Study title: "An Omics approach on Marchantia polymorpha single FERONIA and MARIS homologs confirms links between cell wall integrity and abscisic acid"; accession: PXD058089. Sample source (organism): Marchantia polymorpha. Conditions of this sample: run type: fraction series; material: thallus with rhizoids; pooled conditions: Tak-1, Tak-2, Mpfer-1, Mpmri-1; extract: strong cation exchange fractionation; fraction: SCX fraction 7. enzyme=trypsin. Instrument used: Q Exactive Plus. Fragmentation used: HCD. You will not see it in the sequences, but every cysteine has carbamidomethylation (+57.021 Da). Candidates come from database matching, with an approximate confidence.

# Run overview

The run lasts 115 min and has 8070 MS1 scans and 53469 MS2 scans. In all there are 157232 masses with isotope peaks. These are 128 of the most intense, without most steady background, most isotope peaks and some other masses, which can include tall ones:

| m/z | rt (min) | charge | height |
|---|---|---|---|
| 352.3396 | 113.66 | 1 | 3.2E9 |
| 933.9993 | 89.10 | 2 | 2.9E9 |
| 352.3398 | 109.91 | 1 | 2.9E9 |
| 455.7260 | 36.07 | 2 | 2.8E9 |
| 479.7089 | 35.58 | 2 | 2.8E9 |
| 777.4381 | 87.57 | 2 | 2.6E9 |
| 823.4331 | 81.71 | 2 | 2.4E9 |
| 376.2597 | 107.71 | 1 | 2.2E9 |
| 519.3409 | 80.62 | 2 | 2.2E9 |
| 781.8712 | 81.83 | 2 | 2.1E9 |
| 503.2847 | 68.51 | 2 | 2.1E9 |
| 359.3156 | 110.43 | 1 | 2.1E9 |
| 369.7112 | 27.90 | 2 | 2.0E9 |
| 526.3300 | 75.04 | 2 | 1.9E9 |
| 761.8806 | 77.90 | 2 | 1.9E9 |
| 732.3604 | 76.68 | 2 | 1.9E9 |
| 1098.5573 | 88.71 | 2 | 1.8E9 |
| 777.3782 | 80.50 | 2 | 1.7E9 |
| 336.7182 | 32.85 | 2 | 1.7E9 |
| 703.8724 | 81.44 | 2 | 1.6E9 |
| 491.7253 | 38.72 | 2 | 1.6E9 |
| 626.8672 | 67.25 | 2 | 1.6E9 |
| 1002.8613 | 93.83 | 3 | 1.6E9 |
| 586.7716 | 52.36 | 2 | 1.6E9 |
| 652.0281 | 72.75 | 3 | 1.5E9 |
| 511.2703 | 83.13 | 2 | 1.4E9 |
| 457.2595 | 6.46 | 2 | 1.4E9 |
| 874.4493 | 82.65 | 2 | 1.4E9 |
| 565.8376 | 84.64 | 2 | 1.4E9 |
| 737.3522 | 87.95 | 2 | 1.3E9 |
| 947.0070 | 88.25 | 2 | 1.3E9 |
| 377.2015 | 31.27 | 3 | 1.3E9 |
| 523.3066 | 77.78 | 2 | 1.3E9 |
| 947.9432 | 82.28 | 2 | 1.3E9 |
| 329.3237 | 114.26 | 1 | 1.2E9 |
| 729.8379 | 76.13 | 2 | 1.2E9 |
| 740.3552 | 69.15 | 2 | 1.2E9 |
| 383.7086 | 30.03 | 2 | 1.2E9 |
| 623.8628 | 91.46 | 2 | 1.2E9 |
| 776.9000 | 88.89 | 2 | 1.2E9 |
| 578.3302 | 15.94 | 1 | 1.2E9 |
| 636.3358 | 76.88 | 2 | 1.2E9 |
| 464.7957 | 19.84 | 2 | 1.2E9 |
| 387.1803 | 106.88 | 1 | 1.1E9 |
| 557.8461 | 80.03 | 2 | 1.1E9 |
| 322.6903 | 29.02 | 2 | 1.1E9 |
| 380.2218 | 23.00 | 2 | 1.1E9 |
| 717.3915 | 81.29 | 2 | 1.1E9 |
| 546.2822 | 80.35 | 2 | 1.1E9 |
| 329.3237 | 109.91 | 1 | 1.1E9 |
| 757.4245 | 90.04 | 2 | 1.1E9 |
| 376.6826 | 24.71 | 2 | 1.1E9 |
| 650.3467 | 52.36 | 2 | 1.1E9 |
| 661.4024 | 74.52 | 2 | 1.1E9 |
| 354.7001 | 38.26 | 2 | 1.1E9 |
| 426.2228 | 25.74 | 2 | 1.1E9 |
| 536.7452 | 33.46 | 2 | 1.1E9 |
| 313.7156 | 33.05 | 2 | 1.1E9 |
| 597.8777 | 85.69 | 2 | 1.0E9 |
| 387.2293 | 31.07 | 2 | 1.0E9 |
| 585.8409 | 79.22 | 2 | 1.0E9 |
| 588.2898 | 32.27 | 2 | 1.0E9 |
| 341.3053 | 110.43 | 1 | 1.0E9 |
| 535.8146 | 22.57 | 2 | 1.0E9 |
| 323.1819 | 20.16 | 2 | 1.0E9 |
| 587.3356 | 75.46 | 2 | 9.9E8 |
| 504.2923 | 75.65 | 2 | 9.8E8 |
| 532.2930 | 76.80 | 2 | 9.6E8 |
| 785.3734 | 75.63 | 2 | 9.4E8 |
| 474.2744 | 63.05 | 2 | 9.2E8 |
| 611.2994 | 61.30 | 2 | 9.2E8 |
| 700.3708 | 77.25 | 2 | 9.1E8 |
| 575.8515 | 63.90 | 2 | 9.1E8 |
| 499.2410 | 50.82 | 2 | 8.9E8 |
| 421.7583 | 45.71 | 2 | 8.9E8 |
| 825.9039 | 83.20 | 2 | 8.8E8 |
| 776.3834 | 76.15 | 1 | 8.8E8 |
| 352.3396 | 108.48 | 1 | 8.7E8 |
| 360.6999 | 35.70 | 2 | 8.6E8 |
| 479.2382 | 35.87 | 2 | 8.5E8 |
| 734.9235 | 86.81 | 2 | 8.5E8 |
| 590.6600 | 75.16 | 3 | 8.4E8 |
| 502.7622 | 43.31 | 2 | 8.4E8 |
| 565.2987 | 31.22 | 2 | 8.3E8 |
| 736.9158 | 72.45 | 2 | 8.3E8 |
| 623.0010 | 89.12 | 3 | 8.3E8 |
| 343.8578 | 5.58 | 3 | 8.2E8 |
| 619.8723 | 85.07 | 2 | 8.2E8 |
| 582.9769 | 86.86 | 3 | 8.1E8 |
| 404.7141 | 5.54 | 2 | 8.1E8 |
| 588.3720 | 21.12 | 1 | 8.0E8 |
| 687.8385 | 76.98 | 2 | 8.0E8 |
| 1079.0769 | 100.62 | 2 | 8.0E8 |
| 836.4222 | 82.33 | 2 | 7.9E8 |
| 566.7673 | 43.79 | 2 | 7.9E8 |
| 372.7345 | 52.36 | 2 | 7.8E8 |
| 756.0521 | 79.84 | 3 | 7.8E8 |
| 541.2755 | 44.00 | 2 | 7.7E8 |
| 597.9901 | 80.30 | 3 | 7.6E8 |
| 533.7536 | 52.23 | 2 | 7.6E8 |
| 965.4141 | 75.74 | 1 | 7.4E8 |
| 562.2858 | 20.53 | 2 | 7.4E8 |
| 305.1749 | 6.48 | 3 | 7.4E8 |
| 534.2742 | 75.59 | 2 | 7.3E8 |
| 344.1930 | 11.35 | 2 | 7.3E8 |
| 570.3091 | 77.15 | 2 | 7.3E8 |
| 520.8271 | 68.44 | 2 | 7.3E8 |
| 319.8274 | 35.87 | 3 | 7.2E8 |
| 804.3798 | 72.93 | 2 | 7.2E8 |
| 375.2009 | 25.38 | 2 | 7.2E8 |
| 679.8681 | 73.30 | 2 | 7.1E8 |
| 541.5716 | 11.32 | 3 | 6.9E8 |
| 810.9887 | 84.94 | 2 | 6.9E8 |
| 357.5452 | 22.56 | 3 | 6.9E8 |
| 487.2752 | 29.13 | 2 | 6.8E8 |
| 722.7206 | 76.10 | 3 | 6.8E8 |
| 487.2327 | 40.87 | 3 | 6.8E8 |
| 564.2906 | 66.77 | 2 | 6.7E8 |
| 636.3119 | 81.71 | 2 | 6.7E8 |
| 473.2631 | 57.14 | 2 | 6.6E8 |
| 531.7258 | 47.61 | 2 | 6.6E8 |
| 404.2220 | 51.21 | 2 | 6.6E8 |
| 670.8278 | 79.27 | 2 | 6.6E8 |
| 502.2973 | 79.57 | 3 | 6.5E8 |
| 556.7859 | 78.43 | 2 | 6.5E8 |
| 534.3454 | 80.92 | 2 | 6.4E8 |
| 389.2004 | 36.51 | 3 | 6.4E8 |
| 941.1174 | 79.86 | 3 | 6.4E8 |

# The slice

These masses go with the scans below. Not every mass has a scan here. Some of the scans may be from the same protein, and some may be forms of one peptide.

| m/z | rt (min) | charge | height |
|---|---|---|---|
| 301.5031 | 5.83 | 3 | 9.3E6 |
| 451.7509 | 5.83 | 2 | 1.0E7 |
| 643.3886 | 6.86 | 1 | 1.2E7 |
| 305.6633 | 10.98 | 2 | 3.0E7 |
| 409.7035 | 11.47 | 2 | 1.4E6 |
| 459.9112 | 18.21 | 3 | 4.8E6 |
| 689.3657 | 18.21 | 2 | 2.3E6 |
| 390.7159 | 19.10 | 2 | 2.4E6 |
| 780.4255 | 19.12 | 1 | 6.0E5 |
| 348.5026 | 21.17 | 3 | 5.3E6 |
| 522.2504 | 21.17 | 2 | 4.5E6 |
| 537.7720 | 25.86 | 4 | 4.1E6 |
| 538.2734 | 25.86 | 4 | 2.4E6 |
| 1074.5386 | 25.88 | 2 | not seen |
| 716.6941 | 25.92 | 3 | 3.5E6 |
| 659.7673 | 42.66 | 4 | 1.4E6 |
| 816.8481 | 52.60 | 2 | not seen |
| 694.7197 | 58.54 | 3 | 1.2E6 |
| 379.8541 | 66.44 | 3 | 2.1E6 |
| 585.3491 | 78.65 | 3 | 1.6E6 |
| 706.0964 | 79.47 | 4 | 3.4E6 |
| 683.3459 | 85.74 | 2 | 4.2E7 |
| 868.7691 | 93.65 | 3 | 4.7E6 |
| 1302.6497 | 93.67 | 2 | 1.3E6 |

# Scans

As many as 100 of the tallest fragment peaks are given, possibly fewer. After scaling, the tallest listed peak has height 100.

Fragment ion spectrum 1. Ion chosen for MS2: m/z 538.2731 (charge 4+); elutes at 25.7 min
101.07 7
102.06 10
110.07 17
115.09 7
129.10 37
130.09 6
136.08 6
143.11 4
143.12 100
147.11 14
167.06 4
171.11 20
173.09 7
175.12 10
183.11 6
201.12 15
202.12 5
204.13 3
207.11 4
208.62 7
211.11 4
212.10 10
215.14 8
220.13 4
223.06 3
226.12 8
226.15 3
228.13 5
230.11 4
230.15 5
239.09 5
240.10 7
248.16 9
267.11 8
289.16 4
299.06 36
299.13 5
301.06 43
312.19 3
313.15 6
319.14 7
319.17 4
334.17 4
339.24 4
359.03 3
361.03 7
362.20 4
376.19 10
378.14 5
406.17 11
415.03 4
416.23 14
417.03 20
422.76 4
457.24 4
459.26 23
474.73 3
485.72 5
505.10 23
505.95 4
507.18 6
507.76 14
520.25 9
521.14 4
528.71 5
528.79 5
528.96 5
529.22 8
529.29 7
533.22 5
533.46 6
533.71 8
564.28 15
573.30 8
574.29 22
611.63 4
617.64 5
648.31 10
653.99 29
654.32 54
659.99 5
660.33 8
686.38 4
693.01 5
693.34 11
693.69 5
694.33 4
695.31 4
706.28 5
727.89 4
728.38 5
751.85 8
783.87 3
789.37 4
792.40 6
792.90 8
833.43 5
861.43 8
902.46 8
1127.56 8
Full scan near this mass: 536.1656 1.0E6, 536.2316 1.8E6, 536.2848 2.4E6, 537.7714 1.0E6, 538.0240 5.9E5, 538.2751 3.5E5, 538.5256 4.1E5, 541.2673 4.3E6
Assignments: 101.07: imm(Q); 102.06: imm(E); 110.07: imm(H); 129.10: y1-H2O; 130.09: y1-NH3; 143.12: a2; 147.11: y1; 171.11: b2; 173.09: y3-NH3^2; 230.15: y2-H2O; 248.16: y2; 313.15: internal PQS; 362.20: y3; 457.24: internal EAQK; 459.26: y4; 564.28: y10^2; 573.30: y5; 574.29: y15^3; 659.99: y17^3; 660.33: y17^3 13C; 686.38: y6; 693.01: y18^3; 693.34: y18^3 13C; 694.33: b6; 727.89: y13^2; 728.38: y13^2 13C; 792.40: y14^2; 792.90: y14^2 13C; 902.46: y8; 1127.56: y10
First choice: AVQEHEAQKPQSELNPNTK picked at isotope +2
Probability: 98%
Protein: Uncharacterized protein (Mp_4g19840, A0AAF6BBR9)

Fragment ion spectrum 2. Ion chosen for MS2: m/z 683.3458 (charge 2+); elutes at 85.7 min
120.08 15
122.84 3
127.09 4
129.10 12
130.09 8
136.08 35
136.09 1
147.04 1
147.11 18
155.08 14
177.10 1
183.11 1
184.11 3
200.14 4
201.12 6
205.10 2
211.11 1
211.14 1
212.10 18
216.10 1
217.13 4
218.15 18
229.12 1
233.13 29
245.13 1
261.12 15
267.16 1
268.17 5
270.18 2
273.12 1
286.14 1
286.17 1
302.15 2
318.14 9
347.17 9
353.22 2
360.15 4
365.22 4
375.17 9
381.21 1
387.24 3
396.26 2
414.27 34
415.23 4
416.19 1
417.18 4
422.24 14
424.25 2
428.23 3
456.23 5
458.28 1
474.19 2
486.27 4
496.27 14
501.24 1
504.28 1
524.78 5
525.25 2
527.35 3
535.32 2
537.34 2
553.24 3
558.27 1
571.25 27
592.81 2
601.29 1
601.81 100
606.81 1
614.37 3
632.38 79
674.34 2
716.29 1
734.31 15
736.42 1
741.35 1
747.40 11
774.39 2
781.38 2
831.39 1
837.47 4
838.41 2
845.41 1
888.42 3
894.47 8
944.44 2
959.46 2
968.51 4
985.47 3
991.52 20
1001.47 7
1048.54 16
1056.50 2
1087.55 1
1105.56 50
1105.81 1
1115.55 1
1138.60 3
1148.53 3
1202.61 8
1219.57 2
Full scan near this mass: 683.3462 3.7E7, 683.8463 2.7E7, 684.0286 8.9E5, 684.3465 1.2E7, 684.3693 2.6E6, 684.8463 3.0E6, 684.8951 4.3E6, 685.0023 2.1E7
Assignments: 120.08: imm(F); 127.09: internal PG-CO; 129.10: y1-H2O; 130.09: y1-NH3; 136.08: imm(Y); 147.11: y1; 155.08: internal PG; 177.10: internal GF-CO; 200.14: y2-H2O; 201.12: y2-NH3; 205.10: internal GF; 211.14: internal PL; 212.10: internal PGG; 217.13: internal PF-CO; 218.15: y2; 233.13: a2; 245.13: internal PF; 261.12: b2; 268.17: internal PLG; 302.15: internal GPF; 318.14: b3; 347.17: a4; 360.15: internal PFD; 365.22: y3; 375.17: b4; 415.23: internal PLGF; 417.18: internal GPFD; 422.24: y4; 456.23: internal PGGPF; 486.27: internal PLGFA; 496.27: y9^2; 524.78: y10^2; 535.32: y5; 571.25: internal PGGPFD; 592.81: y12-H2O^2; 601.81: y12^2; 632.38: y6; 674.34: precursor-H2O^2; 734.31: b7; 747.40: y7; 894.47: y8; 991.52: y9; 1001.47: b10; 1048.54: y10; 1087.55: y11-H2O; 1105.56: y11; 1148.53: b11; 1202.61: y12; 1219.57: b12
First choice: YPGGPFDPLGFAK
Probability: 99%
Protein: Chlorophyll a-b binding protein, chloroplastic (AXG93_1502s1100, A0A176WCV3)

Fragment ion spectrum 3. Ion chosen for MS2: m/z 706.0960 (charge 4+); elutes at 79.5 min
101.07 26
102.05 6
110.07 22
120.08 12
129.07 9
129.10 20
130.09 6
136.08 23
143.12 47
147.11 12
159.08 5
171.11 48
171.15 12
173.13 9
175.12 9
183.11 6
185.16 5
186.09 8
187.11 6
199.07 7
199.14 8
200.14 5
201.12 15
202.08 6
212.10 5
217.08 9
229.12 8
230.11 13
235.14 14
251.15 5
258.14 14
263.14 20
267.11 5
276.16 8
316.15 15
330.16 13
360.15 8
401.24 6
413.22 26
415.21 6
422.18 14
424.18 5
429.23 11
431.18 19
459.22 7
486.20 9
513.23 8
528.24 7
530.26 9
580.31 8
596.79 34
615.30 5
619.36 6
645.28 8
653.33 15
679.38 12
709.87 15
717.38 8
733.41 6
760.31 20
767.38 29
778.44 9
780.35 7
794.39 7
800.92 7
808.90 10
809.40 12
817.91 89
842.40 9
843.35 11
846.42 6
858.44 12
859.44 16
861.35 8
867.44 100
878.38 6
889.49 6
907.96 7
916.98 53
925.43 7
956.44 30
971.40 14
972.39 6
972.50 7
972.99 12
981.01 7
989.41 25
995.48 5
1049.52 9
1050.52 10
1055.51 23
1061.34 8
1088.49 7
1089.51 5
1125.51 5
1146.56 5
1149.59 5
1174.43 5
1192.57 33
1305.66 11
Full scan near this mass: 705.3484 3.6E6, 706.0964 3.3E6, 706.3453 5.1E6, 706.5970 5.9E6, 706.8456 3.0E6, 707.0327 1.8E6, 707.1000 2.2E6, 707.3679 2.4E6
Assignments: 101.07: imm(Q); 102.05: imm(E); 110.07: imm(H); 129.10: y1-H2O; 130.09: y1-NH3; 143.12: a2; 147.11: y1; 159.08: internal AS; 171.11: b2; 171.15: internal VV-CO; 173.13: internal VT-CO; 183.11: internal VT-H2O; 186.09: internal NA; 199.07: internal DT-H2O; 199.14: internal VV; 201.12: internal VT; 202.08: internal SN; 212.10: internal TQ-H2O; 217.08: internal DT; 229.12: internal DI; 230.11: internal TQ; 251.15: internal IH; 258.14: b3; 267.11: internal HE; 276.16: y2; 316.15: internal VTD; 330.16: internal TDI; 360.15: internal ASSN; 413.22: y3; 415.21: internal VVTD; 429.23: internal VTDI; 459.22: b5; 513.23: b6-NH3; 528.24: y4; 530.26: b6; 596.79: y10^2; 645.28: b7; 653.33: y11^2; 709.87: y12^2; 760.31: b8; 767.38: y13^2; 808.90: y14-H2O^2; 809.40: y14-NH3^2; 817.91: y14^2; 842.40: y7; 843.35: b9-H2O; 858.44: y15-H2O^2; 861.35: b9; 867.44: y15^2; 907.96: y16-H2O^2; 916.98: y16^2; 956.44: y8; 971.40: b10-H2O; 972.39: b10-NH3; 972.50: y17-NH3^2; 981.01: y17^2; 989.41: b10; 1055.51: y9; 1088.49: b11; 1146.56: y20^2; 1192.57: y10; 1305.66: y11
First choice: VASSNADDTQVVTDIIHVNSNLDHEK
Probability: 99%
Protein: Uncharacterized protein (Mp_5g06580, A0AAF6BFM4)

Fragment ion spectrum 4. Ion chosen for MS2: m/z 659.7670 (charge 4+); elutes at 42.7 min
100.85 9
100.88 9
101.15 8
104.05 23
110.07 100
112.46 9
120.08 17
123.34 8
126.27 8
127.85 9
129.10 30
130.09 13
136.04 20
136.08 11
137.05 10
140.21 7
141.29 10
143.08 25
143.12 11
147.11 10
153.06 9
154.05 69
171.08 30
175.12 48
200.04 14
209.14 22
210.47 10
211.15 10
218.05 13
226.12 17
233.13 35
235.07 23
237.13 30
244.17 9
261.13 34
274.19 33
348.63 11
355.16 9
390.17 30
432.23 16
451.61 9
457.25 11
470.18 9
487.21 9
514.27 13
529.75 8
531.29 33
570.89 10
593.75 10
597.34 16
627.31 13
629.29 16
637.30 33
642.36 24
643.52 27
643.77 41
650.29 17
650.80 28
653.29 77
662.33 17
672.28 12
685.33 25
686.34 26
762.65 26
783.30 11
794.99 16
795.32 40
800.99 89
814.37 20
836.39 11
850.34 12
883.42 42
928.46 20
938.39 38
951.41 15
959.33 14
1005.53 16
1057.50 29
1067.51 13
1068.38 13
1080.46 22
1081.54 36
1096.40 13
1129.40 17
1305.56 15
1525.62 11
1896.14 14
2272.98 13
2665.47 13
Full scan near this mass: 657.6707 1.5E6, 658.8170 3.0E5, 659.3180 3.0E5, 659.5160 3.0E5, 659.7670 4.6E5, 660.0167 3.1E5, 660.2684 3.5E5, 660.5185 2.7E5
Assignments: 104.05: imm(M); 110.07: imm(H); 120.08: imm(F); 171.08: b2-CH4SO; 175.12: y1; 235.07: b2; 274.19: y2; 355.16: internal PQE; 470.18: internal PQED; 514.27: y4-NH3; 531.29: y4; 643.52: precursor-CH4SO^4; 643.77: precursor-CH4SO^4 13C; 653.29: y11^2; 662.33: y5; 762.65: y21^3; 800.99: y22^3; 836.39: y7; 938.39: y17^2; 951.41: y8; 1080.46: y9; 1305.56: y11
First choice: SM(ox)DGSEHGDGGFHPQEDSSMQEVR picked at isotope +1
Probability: 90%
Protein: Uncharacterized protein (Mp_5g06580, A0AAF6BFM4)

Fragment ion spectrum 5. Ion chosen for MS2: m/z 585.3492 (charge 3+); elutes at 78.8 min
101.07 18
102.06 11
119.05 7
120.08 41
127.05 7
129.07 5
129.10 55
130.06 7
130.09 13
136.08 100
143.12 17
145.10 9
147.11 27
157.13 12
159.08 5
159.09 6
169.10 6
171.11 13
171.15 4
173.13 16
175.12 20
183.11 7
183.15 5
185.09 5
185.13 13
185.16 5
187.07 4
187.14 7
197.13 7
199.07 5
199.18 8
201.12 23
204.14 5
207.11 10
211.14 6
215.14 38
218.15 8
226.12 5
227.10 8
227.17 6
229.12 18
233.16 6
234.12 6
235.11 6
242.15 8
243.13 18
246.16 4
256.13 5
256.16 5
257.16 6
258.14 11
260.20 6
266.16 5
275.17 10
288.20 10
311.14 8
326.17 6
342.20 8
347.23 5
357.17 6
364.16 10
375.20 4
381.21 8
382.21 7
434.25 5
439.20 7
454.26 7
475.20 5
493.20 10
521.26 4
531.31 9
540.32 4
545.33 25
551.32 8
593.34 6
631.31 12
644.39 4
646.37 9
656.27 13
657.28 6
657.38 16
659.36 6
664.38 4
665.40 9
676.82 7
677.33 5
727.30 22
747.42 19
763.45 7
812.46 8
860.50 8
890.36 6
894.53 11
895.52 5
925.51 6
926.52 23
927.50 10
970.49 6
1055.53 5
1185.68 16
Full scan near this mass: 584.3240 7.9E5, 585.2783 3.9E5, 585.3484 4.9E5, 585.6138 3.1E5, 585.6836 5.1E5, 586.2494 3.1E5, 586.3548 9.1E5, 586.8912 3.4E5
Assignments: 102.06: imm(E); 129.10: y1-H2O; 130.09: y1-NH3; 147.11: y1; 201.12: a2; 229.12: b2; 260.20: y2; 326.17: internal PEV; 342.20: b3; 347.23: y3; 454.26: internal VKPE; 545.33: y5; 593.34: y11^2; 646.37: y6; 657.38: y12^2; 747.42: y7; 763.45: y14^2; 812.46: y15-NH3^2; 860.50: y8; 894.53: b8; 1185.68: y11
First choice: LDIVKPEVLTTPTSLK
Probability: 99%
Protein: Uncharacterized protein (Mp_5g06580, A0AAF6BFM4)
Probable co-eluting peptide: LENFIAVYAK (2+), giving 218.15: y2; 243.13: b2; 357.17: b3; 381.21: y3; 551.32: y5; 925.51: y8

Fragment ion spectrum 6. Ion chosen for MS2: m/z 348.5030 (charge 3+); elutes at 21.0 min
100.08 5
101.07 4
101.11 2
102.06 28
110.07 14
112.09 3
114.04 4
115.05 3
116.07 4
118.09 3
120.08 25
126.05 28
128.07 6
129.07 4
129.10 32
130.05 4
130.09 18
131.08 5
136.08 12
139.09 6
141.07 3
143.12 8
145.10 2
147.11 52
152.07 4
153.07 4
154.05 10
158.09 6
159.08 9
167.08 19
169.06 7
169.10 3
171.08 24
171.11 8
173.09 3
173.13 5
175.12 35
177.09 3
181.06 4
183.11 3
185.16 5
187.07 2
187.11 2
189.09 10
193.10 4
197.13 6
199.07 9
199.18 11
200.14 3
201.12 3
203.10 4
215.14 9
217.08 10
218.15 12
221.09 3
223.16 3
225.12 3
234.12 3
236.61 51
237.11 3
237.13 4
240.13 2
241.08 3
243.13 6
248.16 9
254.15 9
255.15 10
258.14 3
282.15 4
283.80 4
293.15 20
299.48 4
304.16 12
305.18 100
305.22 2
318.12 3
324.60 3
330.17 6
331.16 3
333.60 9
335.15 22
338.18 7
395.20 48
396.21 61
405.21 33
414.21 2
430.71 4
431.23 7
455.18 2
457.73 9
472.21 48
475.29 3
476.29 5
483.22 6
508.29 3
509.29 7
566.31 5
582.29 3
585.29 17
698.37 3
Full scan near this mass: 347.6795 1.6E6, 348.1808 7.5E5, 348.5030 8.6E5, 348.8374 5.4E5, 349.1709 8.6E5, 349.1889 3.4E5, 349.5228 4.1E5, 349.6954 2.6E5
Assignments: 102.06: a1; 110.07: imm(H); 112.09: imm(R-NH3); 158.09: y1-NH3; 175.12: y1; 189.09: a2; 199.07: b2-H2O; 217.08: b2; 236.61: y3^2; 293.15: y4^2; 330.17: internal SEL; 335.15: y2; 405.21: y6-H2O^2; 414.21: y6^2; 455.18: y3-NH3; 457.73: y7^2; 472.21: y3; 585.29: y4; 698.37: y5
First choice: ESELIHCR
Probability: 99%
Protein: Chlorophyll a-b binding protein, chloroplastic (AXG93_1502s1100, A0A176WCV3)

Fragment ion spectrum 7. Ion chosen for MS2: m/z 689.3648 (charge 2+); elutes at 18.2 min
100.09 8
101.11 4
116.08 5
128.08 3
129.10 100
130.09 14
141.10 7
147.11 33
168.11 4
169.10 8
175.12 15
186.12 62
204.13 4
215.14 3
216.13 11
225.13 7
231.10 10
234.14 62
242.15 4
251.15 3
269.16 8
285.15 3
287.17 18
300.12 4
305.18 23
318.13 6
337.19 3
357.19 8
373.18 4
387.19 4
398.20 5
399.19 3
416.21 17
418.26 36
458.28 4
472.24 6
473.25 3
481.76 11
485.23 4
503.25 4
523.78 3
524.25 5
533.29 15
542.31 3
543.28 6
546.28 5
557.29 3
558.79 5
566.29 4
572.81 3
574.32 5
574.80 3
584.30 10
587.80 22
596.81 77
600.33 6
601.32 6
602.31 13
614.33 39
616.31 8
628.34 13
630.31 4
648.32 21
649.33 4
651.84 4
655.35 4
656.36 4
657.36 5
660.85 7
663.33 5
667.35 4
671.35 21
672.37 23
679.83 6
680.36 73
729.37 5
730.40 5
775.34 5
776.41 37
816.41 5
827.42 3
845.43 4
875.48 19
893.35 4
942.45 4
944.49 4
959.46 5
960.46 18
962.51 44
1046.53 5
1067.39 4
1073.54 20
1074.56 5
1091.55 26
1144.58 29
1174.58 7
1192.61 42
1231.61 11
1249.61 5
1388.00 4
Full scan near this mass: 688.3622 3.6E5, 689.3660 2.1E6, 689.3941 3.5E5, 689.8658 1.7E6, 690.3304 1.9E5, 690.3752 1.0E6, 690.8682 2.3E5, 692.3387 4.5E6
Assignments: 101.11: imm(K); 129.10: y1-H2O; 130.09: y1-NH3; 147.11: y1; 168.11: b2-H2O; 169.10: b2-NH3; 186.12: b2; 216.13: y2-H2O; 231.10: internal TE; 234.14: y2; 269.16: b3-H2O; 287.17: b3; 300.12: internal TES-H2O; 305.18: y3; 318.13: internal TES; 357.19: b7-NH3^2; 387.19: internal DLAS; 398.20: b4-H2O; 399.19: b4-NH3; 416.21: b4; 418.26: y4; 472.24: internal KDDL; 481.76: y9^2; 485.23: b5-H2O; 503.25: b5; 533.29: y5; 546.28: y10^2; 574.32: a6; 584.30: b6-H2O; 587.80: y11-H2O^2; 596.81: y11^2; 602.31: b6; 616.31: b12^2; 630.31: y6-H2O; 648.32: y6; 651.84: y12-H2O^2; 660.85: y12^2; 680.36: precursor-H2O^2; 730.40: b7; 776.41: y7; 827.42: b8-H2O; 845.43: b8; 875.48: y8; 942.45: b9-H2O; 944.49: y9-H2O; 960.46: b9; 962.51: y9; 1073.54: b10; 1091.55: y10; 1144.58: b11; 1174.58: y11-H2O; 1192.61: y11; 1231.61: b12
First choice: GKTESVKDDLASK
Probability: 99%
Protein: Uncharacterized protein (AXG93_684s1410, A0A176W8C0)

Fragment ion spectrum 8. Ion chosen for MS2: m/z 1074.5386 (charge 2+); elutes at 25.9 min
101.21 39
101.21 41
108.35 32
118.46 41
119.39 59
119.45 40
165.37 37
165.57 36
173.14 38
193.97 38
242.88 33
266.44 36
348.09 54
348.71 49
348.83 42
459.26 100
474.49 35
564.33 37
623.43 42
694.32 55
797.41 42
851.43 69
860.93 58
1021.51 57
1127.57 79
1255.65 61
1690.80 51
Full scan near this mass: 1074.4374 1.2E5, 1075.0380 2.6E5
Assignments: 459.26: y4; 694.32: b6; 797.41: y7-H2O; 860.93: y15^2; 1021.51: b9; 1127.57: y10; 1255.65: y11
First choice: AVQEHEAQKPQSELNPNTK
Probability: 90%
Protein: Uncharacterized protein (Mp_4g19840, A0AAF6BBR9)

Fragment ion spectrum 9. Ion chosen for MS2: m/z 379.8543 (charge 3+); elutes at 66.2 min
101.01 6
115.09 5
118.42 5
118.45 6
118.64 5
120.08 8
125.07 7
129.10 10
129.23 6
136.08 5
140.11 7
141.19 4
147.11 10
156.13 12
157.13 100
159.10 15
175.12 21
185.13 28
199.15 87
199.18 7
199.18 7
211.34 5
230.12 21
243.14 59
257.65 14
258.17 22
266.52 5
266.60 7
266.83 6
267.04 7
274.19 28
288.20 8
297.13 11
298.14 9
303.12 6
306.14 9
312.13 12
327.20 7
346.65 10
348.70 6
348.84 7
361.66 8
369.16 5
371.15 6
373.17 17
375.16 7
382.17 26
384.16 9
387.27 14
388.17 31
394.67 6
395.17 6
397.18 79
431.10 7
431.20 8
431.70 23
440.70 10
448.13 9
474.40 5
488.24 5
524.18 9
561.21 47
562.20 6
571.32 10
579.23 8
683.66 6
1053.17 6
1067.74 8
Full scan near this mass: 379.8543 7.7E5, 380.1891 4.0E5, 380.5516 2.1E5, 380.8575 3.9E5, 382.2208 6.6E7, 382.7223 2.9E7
Assignments: no assignments
First choice: not identified

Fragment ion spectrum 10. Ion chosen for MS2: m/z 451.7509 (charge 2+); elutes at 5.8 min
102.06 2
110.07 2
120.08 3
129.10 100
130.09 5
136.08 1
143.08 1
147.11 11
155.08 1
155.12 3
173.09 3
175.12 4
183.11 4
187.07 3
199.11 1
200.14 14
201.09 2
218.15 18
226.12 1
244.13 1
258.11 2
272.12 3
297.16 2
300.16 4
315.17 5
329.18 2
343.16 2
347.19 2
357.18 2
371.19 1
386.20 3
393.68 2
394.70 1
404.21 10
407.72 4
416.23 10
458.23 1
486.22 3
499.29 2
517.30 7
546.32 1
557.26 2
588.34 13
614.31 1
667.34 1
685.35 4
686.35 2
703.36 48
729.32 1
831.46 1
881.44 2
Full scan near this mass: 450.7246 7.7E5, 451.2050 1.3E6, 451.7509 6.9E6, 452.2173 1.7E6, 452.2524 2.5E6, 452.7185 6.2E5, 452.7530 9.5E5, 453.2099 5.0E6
Assignments: 102.06: imm(E); 129.10: y1-H2O; 130.09: y1-NH3; 147.11: y1; 173.09: internal EA-CO; 183.11: b2-NH3; 187.07: internal DA; 200.14: b2; 201.09: internal EA; 218.15: y2; 244.13: internal KD; 258.11: internal GEA; 297.16: b3-H2O; 300.16: internal DAL; 315.17: b3; 329.18: y3-H2O; 347.19: y3; 357.18: internal DALG; 371.19: internal ALGE; 386.20: b4; 404.21: y4; 407.72: y8-NH3^2; 416.23: y8^2; 499.29: b5; 517.30: y5; 588.34: y6; 667.34: b7-H2O; 685.35: b7; 703.36: y7; 831.46: y8
First choice: AKDALGEAK
Probability: 99%
Protein: Uncharacterized protein (AXG93_684s1410, A0A176W8C0)

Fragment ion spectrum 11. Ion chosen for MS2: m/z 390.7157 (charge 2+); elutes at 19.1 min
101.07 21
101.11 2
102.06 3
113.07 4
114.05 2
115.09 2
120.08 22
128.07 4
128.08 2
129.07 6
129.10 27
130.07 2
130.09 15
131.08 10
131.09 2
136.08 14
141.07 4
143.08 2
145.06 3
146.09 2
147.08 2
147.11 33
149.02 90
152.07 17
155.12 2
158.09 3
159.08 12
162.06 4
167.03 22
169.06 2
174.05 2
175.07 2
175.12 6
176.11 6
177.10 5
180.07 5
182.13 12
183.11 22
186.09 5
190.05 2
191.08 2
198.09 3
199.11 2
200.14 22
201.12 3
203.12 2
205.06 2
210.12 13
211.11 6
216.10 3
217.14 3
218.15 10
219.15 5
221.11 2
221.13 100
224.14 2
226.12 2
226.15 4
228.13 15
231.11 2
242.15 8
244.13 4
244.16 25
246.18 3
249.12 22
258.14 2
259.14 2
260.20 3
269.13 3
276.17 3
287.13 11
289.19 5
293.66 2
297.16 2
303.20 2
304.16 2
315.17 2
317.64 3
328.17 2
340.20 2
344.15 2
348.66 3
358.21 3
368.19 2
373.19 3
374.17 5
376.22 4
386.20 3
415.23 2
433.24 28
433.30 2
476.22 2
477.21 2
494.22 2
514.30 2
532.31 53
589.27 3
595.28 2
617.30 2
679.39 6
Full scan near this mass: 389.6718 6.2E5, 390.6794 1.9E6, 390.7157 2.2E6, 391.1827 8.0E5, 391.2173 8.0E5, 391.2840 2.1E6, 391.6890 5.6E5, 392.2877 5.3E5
Assignments: 101.11: imm(K); 120.08: imm(F); 129.10: y1-H2O; 130.09: y1-NH3; 147.11: y1; 198.09: internal GSA-H2O; 200.14: y2-H2O; 201.12: y2-NH3; 216.10: internal GSA; 218.15: y2; 221.13: a2; 226.12: internal VGS-H2O; 231.11: b2-H2O; 244.13: internal VGS; 249.12: b2; 287.13: internal GSAA; 289.19: y3; 304.16: internal FVG; 315.17: internal VGSA; 358.21: y4-H2O; 376.22: y4; 415.23: y5-H2O; 433.24: y5; 514.30: y6-H2O; 532.31: y6
First choice: TFVGSAAK
Probability: 99%
Protein: Uncharacterized protein (AXG93_684s1410, A0A176W8C0)

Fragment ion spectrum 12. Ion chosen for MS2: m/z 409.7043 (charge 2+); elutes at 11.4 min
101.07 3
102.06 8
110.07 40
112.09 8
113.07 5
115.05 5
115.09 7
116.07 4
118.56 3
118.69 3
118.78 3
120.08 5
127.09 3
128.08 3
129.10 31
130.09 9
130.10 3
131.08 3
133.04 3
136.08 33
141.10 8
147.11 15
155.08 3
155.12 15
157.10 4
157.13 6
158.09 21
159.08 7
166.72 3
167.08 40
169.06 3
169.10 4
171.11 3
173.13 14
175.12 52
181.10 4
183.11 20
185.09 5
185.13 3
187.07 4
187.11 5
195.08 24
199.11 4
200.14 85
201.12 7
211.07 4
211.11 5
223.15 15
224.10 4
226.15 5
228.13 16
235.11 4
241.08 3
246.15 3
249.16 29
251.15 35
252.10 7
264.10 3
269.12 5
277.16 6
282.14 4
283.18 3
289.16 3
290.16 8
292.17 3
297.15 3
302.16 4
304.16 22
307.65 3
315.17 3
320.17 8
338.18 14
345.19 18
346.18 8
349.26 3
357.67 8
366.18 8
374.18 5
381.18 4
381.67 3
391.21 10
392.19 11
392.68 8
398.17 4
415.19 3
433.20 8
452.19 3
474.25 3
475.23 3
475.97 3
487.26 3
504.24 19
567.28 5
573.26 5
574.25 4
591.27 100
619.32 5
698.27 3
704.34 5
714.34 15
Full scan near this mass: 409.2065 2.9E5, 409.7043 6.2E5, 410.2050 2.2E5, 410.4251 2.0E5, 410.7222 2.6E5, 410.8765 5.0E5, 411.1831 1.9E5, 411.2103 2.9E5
Assignments: 102.06: imm(E); 112.09: imm(R-NH3); 158.09: y1-NH3; 175.12: y1; 200.14: a2; 211.11: b2-NH3; 228.13: b2; 297.15: b3-H2O; 304.16: y2; 315.17: b3; 415.19: y3-H2O; 433.20: y3; 504.24: y4; 573.26: y5-H2O; 574.25: y5-NH3; 591.27: y5
First choice: NLSAEER
Probability: 99%
Protein: Uncharacterized protein (Mp_5g06580, A0AAF6BFM4)

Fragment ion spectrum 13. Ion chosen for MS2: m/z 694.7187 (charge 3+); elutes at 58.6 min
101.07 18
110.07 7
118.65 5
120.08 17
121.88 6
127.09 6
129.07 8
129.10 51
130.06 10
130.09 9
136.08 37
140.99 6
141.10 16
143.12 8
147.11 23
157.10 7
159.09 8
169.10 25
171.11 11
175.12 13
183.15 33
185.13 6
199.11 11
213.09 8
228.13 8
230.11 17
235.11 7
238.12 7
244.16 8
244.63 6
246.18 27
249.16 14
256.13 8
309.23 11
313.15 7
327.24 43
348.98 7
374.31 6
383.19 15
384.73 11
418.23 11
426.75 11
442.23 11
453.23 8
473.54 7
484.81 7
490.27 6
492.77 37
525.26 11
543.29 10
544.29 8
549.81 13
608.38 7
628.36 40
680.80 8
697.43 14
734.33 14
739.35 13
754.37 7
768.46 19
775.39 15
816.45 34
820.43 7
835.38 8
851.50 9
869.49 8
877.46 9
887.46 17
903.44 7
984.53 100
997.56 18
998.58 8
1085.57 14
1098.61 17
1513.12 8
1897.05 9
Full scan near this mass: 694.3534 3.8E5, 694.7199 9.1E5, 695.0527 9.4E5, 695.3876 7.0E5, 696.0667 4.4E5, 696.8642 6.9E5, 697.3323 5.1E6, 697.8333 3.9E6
Assignments: 101.07: imm(Q); 129.10: y1-H2O; 130.09: y1-NH3; 141.10: internal PA-CO; 143.12: internal LG-CO; 147.11: y1; 169.10: internal PA; 171.11: internal LG; 199.11: internal PT; 230.11: internal TQ; 238.12: internal PAS-H2O; 246.18: y2; 256.13: internal PAS; 309.23: b3-H2O; 327.24: b3; 383.19: internal PLGD; 384.73: b8^2; 418.23: y4; 426.75: b9-NH3^2; 442.23: internal PTTAA; 492.77: y10^2; 543.29: y11^2; 549.81: b11^2; 608.38: b6-H2O; 628.36: y6; 697.43: b7; 768.46: b8; 816.45: y8; 851.50: b9-H2O; 984.53: y10; 997.56: b10; 1085.57: y11; 1098.61: b11
First choice: KVVPTTAATQTPASTPLGDVK
Probability: 99%
Protein: Uncharacterized protein (Mp_5g06580, A0AAF6BFM4)

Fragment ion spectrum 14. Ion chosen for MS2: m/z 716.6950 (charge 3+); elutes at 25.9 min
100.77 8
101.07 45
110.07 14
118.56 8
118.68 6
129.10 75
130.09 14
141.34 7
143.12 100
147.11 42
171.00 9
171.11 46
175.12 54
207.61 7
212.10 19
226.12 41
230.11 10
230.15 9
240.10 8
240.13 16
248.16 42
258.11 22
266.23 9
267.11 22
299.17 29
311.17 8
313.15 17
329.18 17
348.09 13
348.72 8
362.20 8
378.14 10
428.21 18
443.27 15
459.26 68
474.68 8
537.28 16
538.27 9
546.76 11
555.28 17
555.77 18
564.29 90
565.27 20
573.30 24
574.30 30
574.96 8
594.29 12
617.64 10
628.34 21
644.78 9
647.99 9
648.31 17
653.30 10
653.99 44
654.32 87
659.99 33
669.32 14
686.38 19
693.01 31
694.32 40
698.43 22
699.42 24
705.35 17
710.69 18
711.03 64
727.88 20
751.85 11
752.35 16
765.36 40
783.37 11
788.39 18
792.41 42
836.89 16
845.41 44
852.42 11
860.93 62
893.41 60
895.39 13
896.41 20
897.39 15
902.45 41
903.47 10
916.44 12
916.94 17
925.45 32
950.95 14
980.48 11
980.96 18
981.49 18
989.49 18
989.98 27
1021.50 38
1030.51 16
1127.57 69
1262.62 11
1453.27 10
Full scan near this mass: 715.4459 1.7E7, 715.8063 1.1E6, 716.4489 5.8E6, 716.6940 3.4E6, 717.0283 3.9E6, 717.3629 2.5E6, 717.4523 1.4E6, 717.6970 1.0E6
The same neutral mass as scan 8, at another charge and at about the same time. The peaks in common include scan 8's b6, b9, y4, y10 and y15^2.
Assignments: 101.07: imm(Q); 110.07: imm(H); 129.10: y1-H2O; 130.09: y1-NH3; 143.12: a2; 147.11: y1; 171.11: b2; 212.10: internal NP; 226.12: internal PQ; 230.11: internal QE-CO; 230.15: y2-H2O; 240.10: internal QE-H2O; 248.16: y2; 258.11: internal QE; 267.11: internal EH; 299.17: b3; 313.15: internal PQS; 362.20: y3; 428.21: b4; 459.26: y4; 537.28: a5; 555.28: y5-H2O; 555.77: y10-NH3^2; 564.29: y10^2; 565.27: b5; 573.30: y5; 628.34: y11^2; 659.99: y17^3; 669.32: internal PQSELN; 686.38: y6; 693.01: y18^3; 694.32: b6; 710.69: precursor-H2O^3; 711.03: precursor-NH3^3; 727.88: y13^2; 765.36: b7; 788.39: b14^2; 792.41: y14^2; 836.89: b15-NH3^2; 845.41: b15^2; 852.42: y15-NH3^2; 860.93: y15^2; 893.41: b8; 902.45: y8; 916.44: y16-H2O^2; 916.94: y16-NH3^2; 925.45: y16^2; 950.95: b17^2; 980.48: y17-H2O^2; 980.96: y17-NH3^2; 989.49: y17^2; 989.98: y17^2 13C; 1021.50: b9; 1030.51: y9; 1127.57: y10
First choice: AVQEHEAQKPQSELNPNTK
Probability: 99%
Protein: Uncharacterized protein (Mp_4g19840, A0AAF6BBR9)

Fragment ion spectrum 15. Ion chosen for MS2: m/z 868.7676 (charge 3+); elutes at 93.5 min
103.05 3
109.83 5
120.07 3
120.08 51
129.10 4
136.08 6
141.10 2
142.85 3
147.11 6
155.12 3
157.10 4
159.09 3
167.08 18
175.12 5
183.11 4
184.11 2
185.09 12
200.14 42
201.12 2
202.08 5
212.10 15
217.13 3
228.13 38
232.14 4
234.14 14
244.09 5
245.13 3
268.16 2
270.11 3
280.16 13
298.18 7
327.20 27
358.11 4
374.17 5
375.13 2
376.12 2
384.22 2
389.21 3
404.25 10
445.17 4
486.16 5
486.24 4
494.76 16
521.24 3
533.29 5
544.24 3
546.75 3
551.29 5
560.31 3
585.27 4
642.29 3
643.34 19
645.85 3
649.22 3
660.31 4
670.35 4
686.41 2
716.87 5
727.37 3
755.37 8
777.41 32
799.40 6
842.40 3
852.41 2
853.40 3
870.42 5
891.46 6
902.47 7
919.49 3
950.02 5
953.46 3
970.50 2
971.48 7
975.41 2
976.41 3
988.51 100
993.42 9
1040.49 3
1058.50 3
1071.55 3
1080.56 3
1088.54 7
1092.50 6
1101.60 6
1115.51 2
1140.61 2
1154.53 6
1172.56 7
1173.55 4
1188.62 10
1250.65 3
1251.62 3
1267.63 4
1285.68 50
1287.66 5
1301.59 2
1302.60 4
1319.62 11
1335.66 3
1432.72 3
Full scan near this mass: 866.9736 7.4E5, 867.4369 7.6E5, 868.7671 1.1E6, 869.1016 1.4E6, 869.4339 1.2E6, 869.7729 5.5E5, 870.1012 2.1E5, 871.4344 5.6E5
Assignments: 120.08: imm(F); 129.10: y1-H2O; 147.11: y1; 157.10: internal VG; 167.08: internal PS-H2O; 183.11: internal SL-H2O; 184.11: internal PN-CO; 185.09: internal PS; 200.14: a2; 201.12: internal SL; 202.08: internal SN; 212.10: internal PN; 217.13: internal FP-CO; 228.13: b2; 234.14: y2; 245.13: internal FP; 280.16: internal PSL-H2O; 298.18: internal PSL; 327.20: b3; 374.17: internal PFE; 384.22: b4; 389.21: y7^2; 404.25: y4; 486.24: y9-NH3^2; 494.76: y9^2; 533.29: y5; 551.29: y10^2; 585.27: internal PNPFE; 642.29: internal PNPFEG; 643.34: y12^2; 670.35: b7; 716.87: y13^2; 777.41: y7; 799.40: b8; 852.41: b9-H2O; 853.40: b9-NH3; 870.42: b9; 891.46: y8; 953.46: b10-H2O; 970.50: y9-H2O; 971.48: b10; 988.51: y9; 1040.49: b11-H2O; 1058.50: b11; 1101.60: y10; 1154.53: b12-H2O; 1172.56: b12; 1188.62: y11; 1285.68: y12; 1301.59: b13-H2O; 1302.60: b13-NH3; 1319.62: b13; 1432.72: y13
First choice: NLVGSAQEATSNFPSLPNPFEGISK
Probability: 99%
Protein: Uncharacterized protein (AXG93_684s1410, A0A176W8C0)

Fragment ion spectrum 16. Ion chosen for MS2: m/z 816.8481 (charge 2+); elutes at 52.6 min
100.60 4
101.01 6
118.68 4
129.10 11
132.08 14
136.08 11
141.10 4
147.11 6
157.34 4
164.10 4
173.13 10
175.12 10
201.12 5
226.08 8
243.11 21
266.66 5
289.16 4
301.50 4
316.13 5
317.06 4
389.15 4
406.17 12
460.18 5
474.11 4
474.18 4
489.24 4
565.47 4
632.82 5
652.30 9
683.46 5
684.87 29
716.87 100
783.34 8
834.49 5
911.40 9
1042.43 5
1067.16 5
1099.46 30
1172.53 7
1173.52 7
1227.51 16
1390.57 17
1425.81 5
Assignments: 136.08: imm(Y); 175.12: y1; 226.08: b2-NH3; 243.11: b2; 289.16: y2; 389.15: b3-NH3; 406.17: b3; 489.24: y4; 652.30: y5; 783.34: y6; 911.40: y7; 1042.43: y8; 1099.46: y9; 1227.51: y10; 1390.57: y11
First choice: NQYQGMQMYAENR
Probability: 99%
Protein: Uncharacterized protein (Mp_5g06580, A0AAF6BFM4)

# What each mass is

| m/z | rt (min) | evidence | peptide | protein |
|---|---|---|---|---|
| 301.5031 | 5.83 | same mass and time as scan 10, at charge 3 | AKDALGEAK | Uncharacterized protein (A0A176W8C0) |
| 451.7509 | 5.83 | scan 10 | AKDALGEAK | Uncharacterized protein (A0A176W8C0) |
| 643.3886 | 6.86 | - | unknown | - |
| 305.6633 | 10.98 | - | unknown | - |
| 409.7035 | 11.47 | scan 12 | NLSAEER | Uncharacterized protein (A0AAF6BFM4) |
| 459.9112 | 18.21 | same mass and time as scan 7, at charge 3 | GKTESVKDDLASK | Uncharacterized protein (A0A176W8C0) |
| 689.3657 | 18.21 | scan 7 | GKTESVKDDLASK | Uncharacterized protein (A0A176W8C0) |
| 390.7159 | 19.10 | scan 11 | TFVGSAAK | Uncharacterized protein (A0A176W8C0) |
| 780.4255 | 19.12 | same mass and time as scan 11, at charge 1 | TFVGSAAK | Uncharacterized protein (A0A176W8C0) |
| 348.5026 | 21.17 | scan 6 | ESELIHCR | Chlorophyll a-b binding protein, chloroplastic (A0A176WCV3) |
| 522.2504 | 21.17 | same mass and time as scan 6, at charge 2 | ESELIHCR | Chlorophyll a-b binding protein, chloroplastic (A0A176WCV3) |
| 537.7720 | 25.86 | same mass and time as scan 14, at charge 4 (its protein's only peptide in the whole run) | AVQEHEAQKPQSELNPNTK | Uncharacterized protein (A0AAF6BBR9) (rests on one peptide) |
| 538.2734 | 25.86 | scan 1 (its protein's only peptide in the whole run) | AVQEHEAQKPQSELNPNTK picked at isotope +2 | Uncharacterized protein (A0AAF6BBR9) (rests on one peptide) |
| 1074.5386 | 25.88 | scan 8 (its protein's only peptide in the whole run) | AVQEHEAQKPQSELNPNTK | Uncharacterized protein (A0AAF6BBR9) (rests on one peptide) |
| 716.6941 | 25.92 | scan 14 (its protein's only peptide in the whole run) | AVQEHEAQKPQSELNPNTK | Uncharacterized protein (A0AAF6BBR9) (rests on one peptide) |
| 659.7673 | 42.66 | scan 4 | SM(ox)DGSEHGDGGFHPQEDSSMQEVR picked at isotope +1 | Uncharacterized protein (A0AAF6BFM4) |
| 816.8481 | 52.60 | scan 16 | NQYQGMQMYAENR | Uncharacterized protein (A0AAF6BFM4) |
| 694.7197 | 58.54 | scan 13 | KVVPTTAATQTPASTPLGDVK | Uncharacterized protein (A0AAF6BFM4) |
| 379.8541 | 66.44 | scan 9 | unknown | - |
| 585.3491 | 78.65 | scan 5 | LDIVKPEVLTTPTSLK | Uncharacterized protein (A0AAF6BFM4) |
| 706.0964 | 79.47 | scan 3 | VASSNADDTQVVTDIIHVNSNLDHEK | Uncharacterized protein (A0AAF6BFM4) |
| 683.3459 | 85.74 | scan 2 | YPGGPFDPLGFAK | Chlorophyll a-b binding protein, chloroplastic (A0A176WCV3) |
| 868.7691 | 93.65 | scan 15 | NLVGSAQEATSNFPSLPNPFEGISK | Uncharacterized protein (A0A176W8C0) |
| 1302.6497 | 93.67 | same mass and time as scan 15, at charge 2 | NLVGSAQEATSNFPSLPNPFEGISK | Uncharacterized protein (A0A176W8C0) |

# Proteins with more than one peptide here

- Scans 2 and 6: 2 peptides of Chlorophyll a-b binding protein, chloroplastic (AXG93_1502s1100, A0A176WCV3). These scans cover residues 85-92 and 167-179 of its 243 residues.
- Scans 3, 4, 5, 12, 13 and 16: 6 peptides of Uncharacterized protein (Mp_5g06580, A0AAF6BFM4). These scans cover residues 822-828, 1105-1117, 4374-4394, 5220-5235, 5370-5395 and 5406-5429 of its 7993 residues.
- Scans 7, 10, 11 and 15: 4 peptides of Uncharacterized protein (AXG93_684s1410, A0A176W8C0). These scans cover residues 243-251, 291-303, 378-402 and 520-527 of its 581 residues.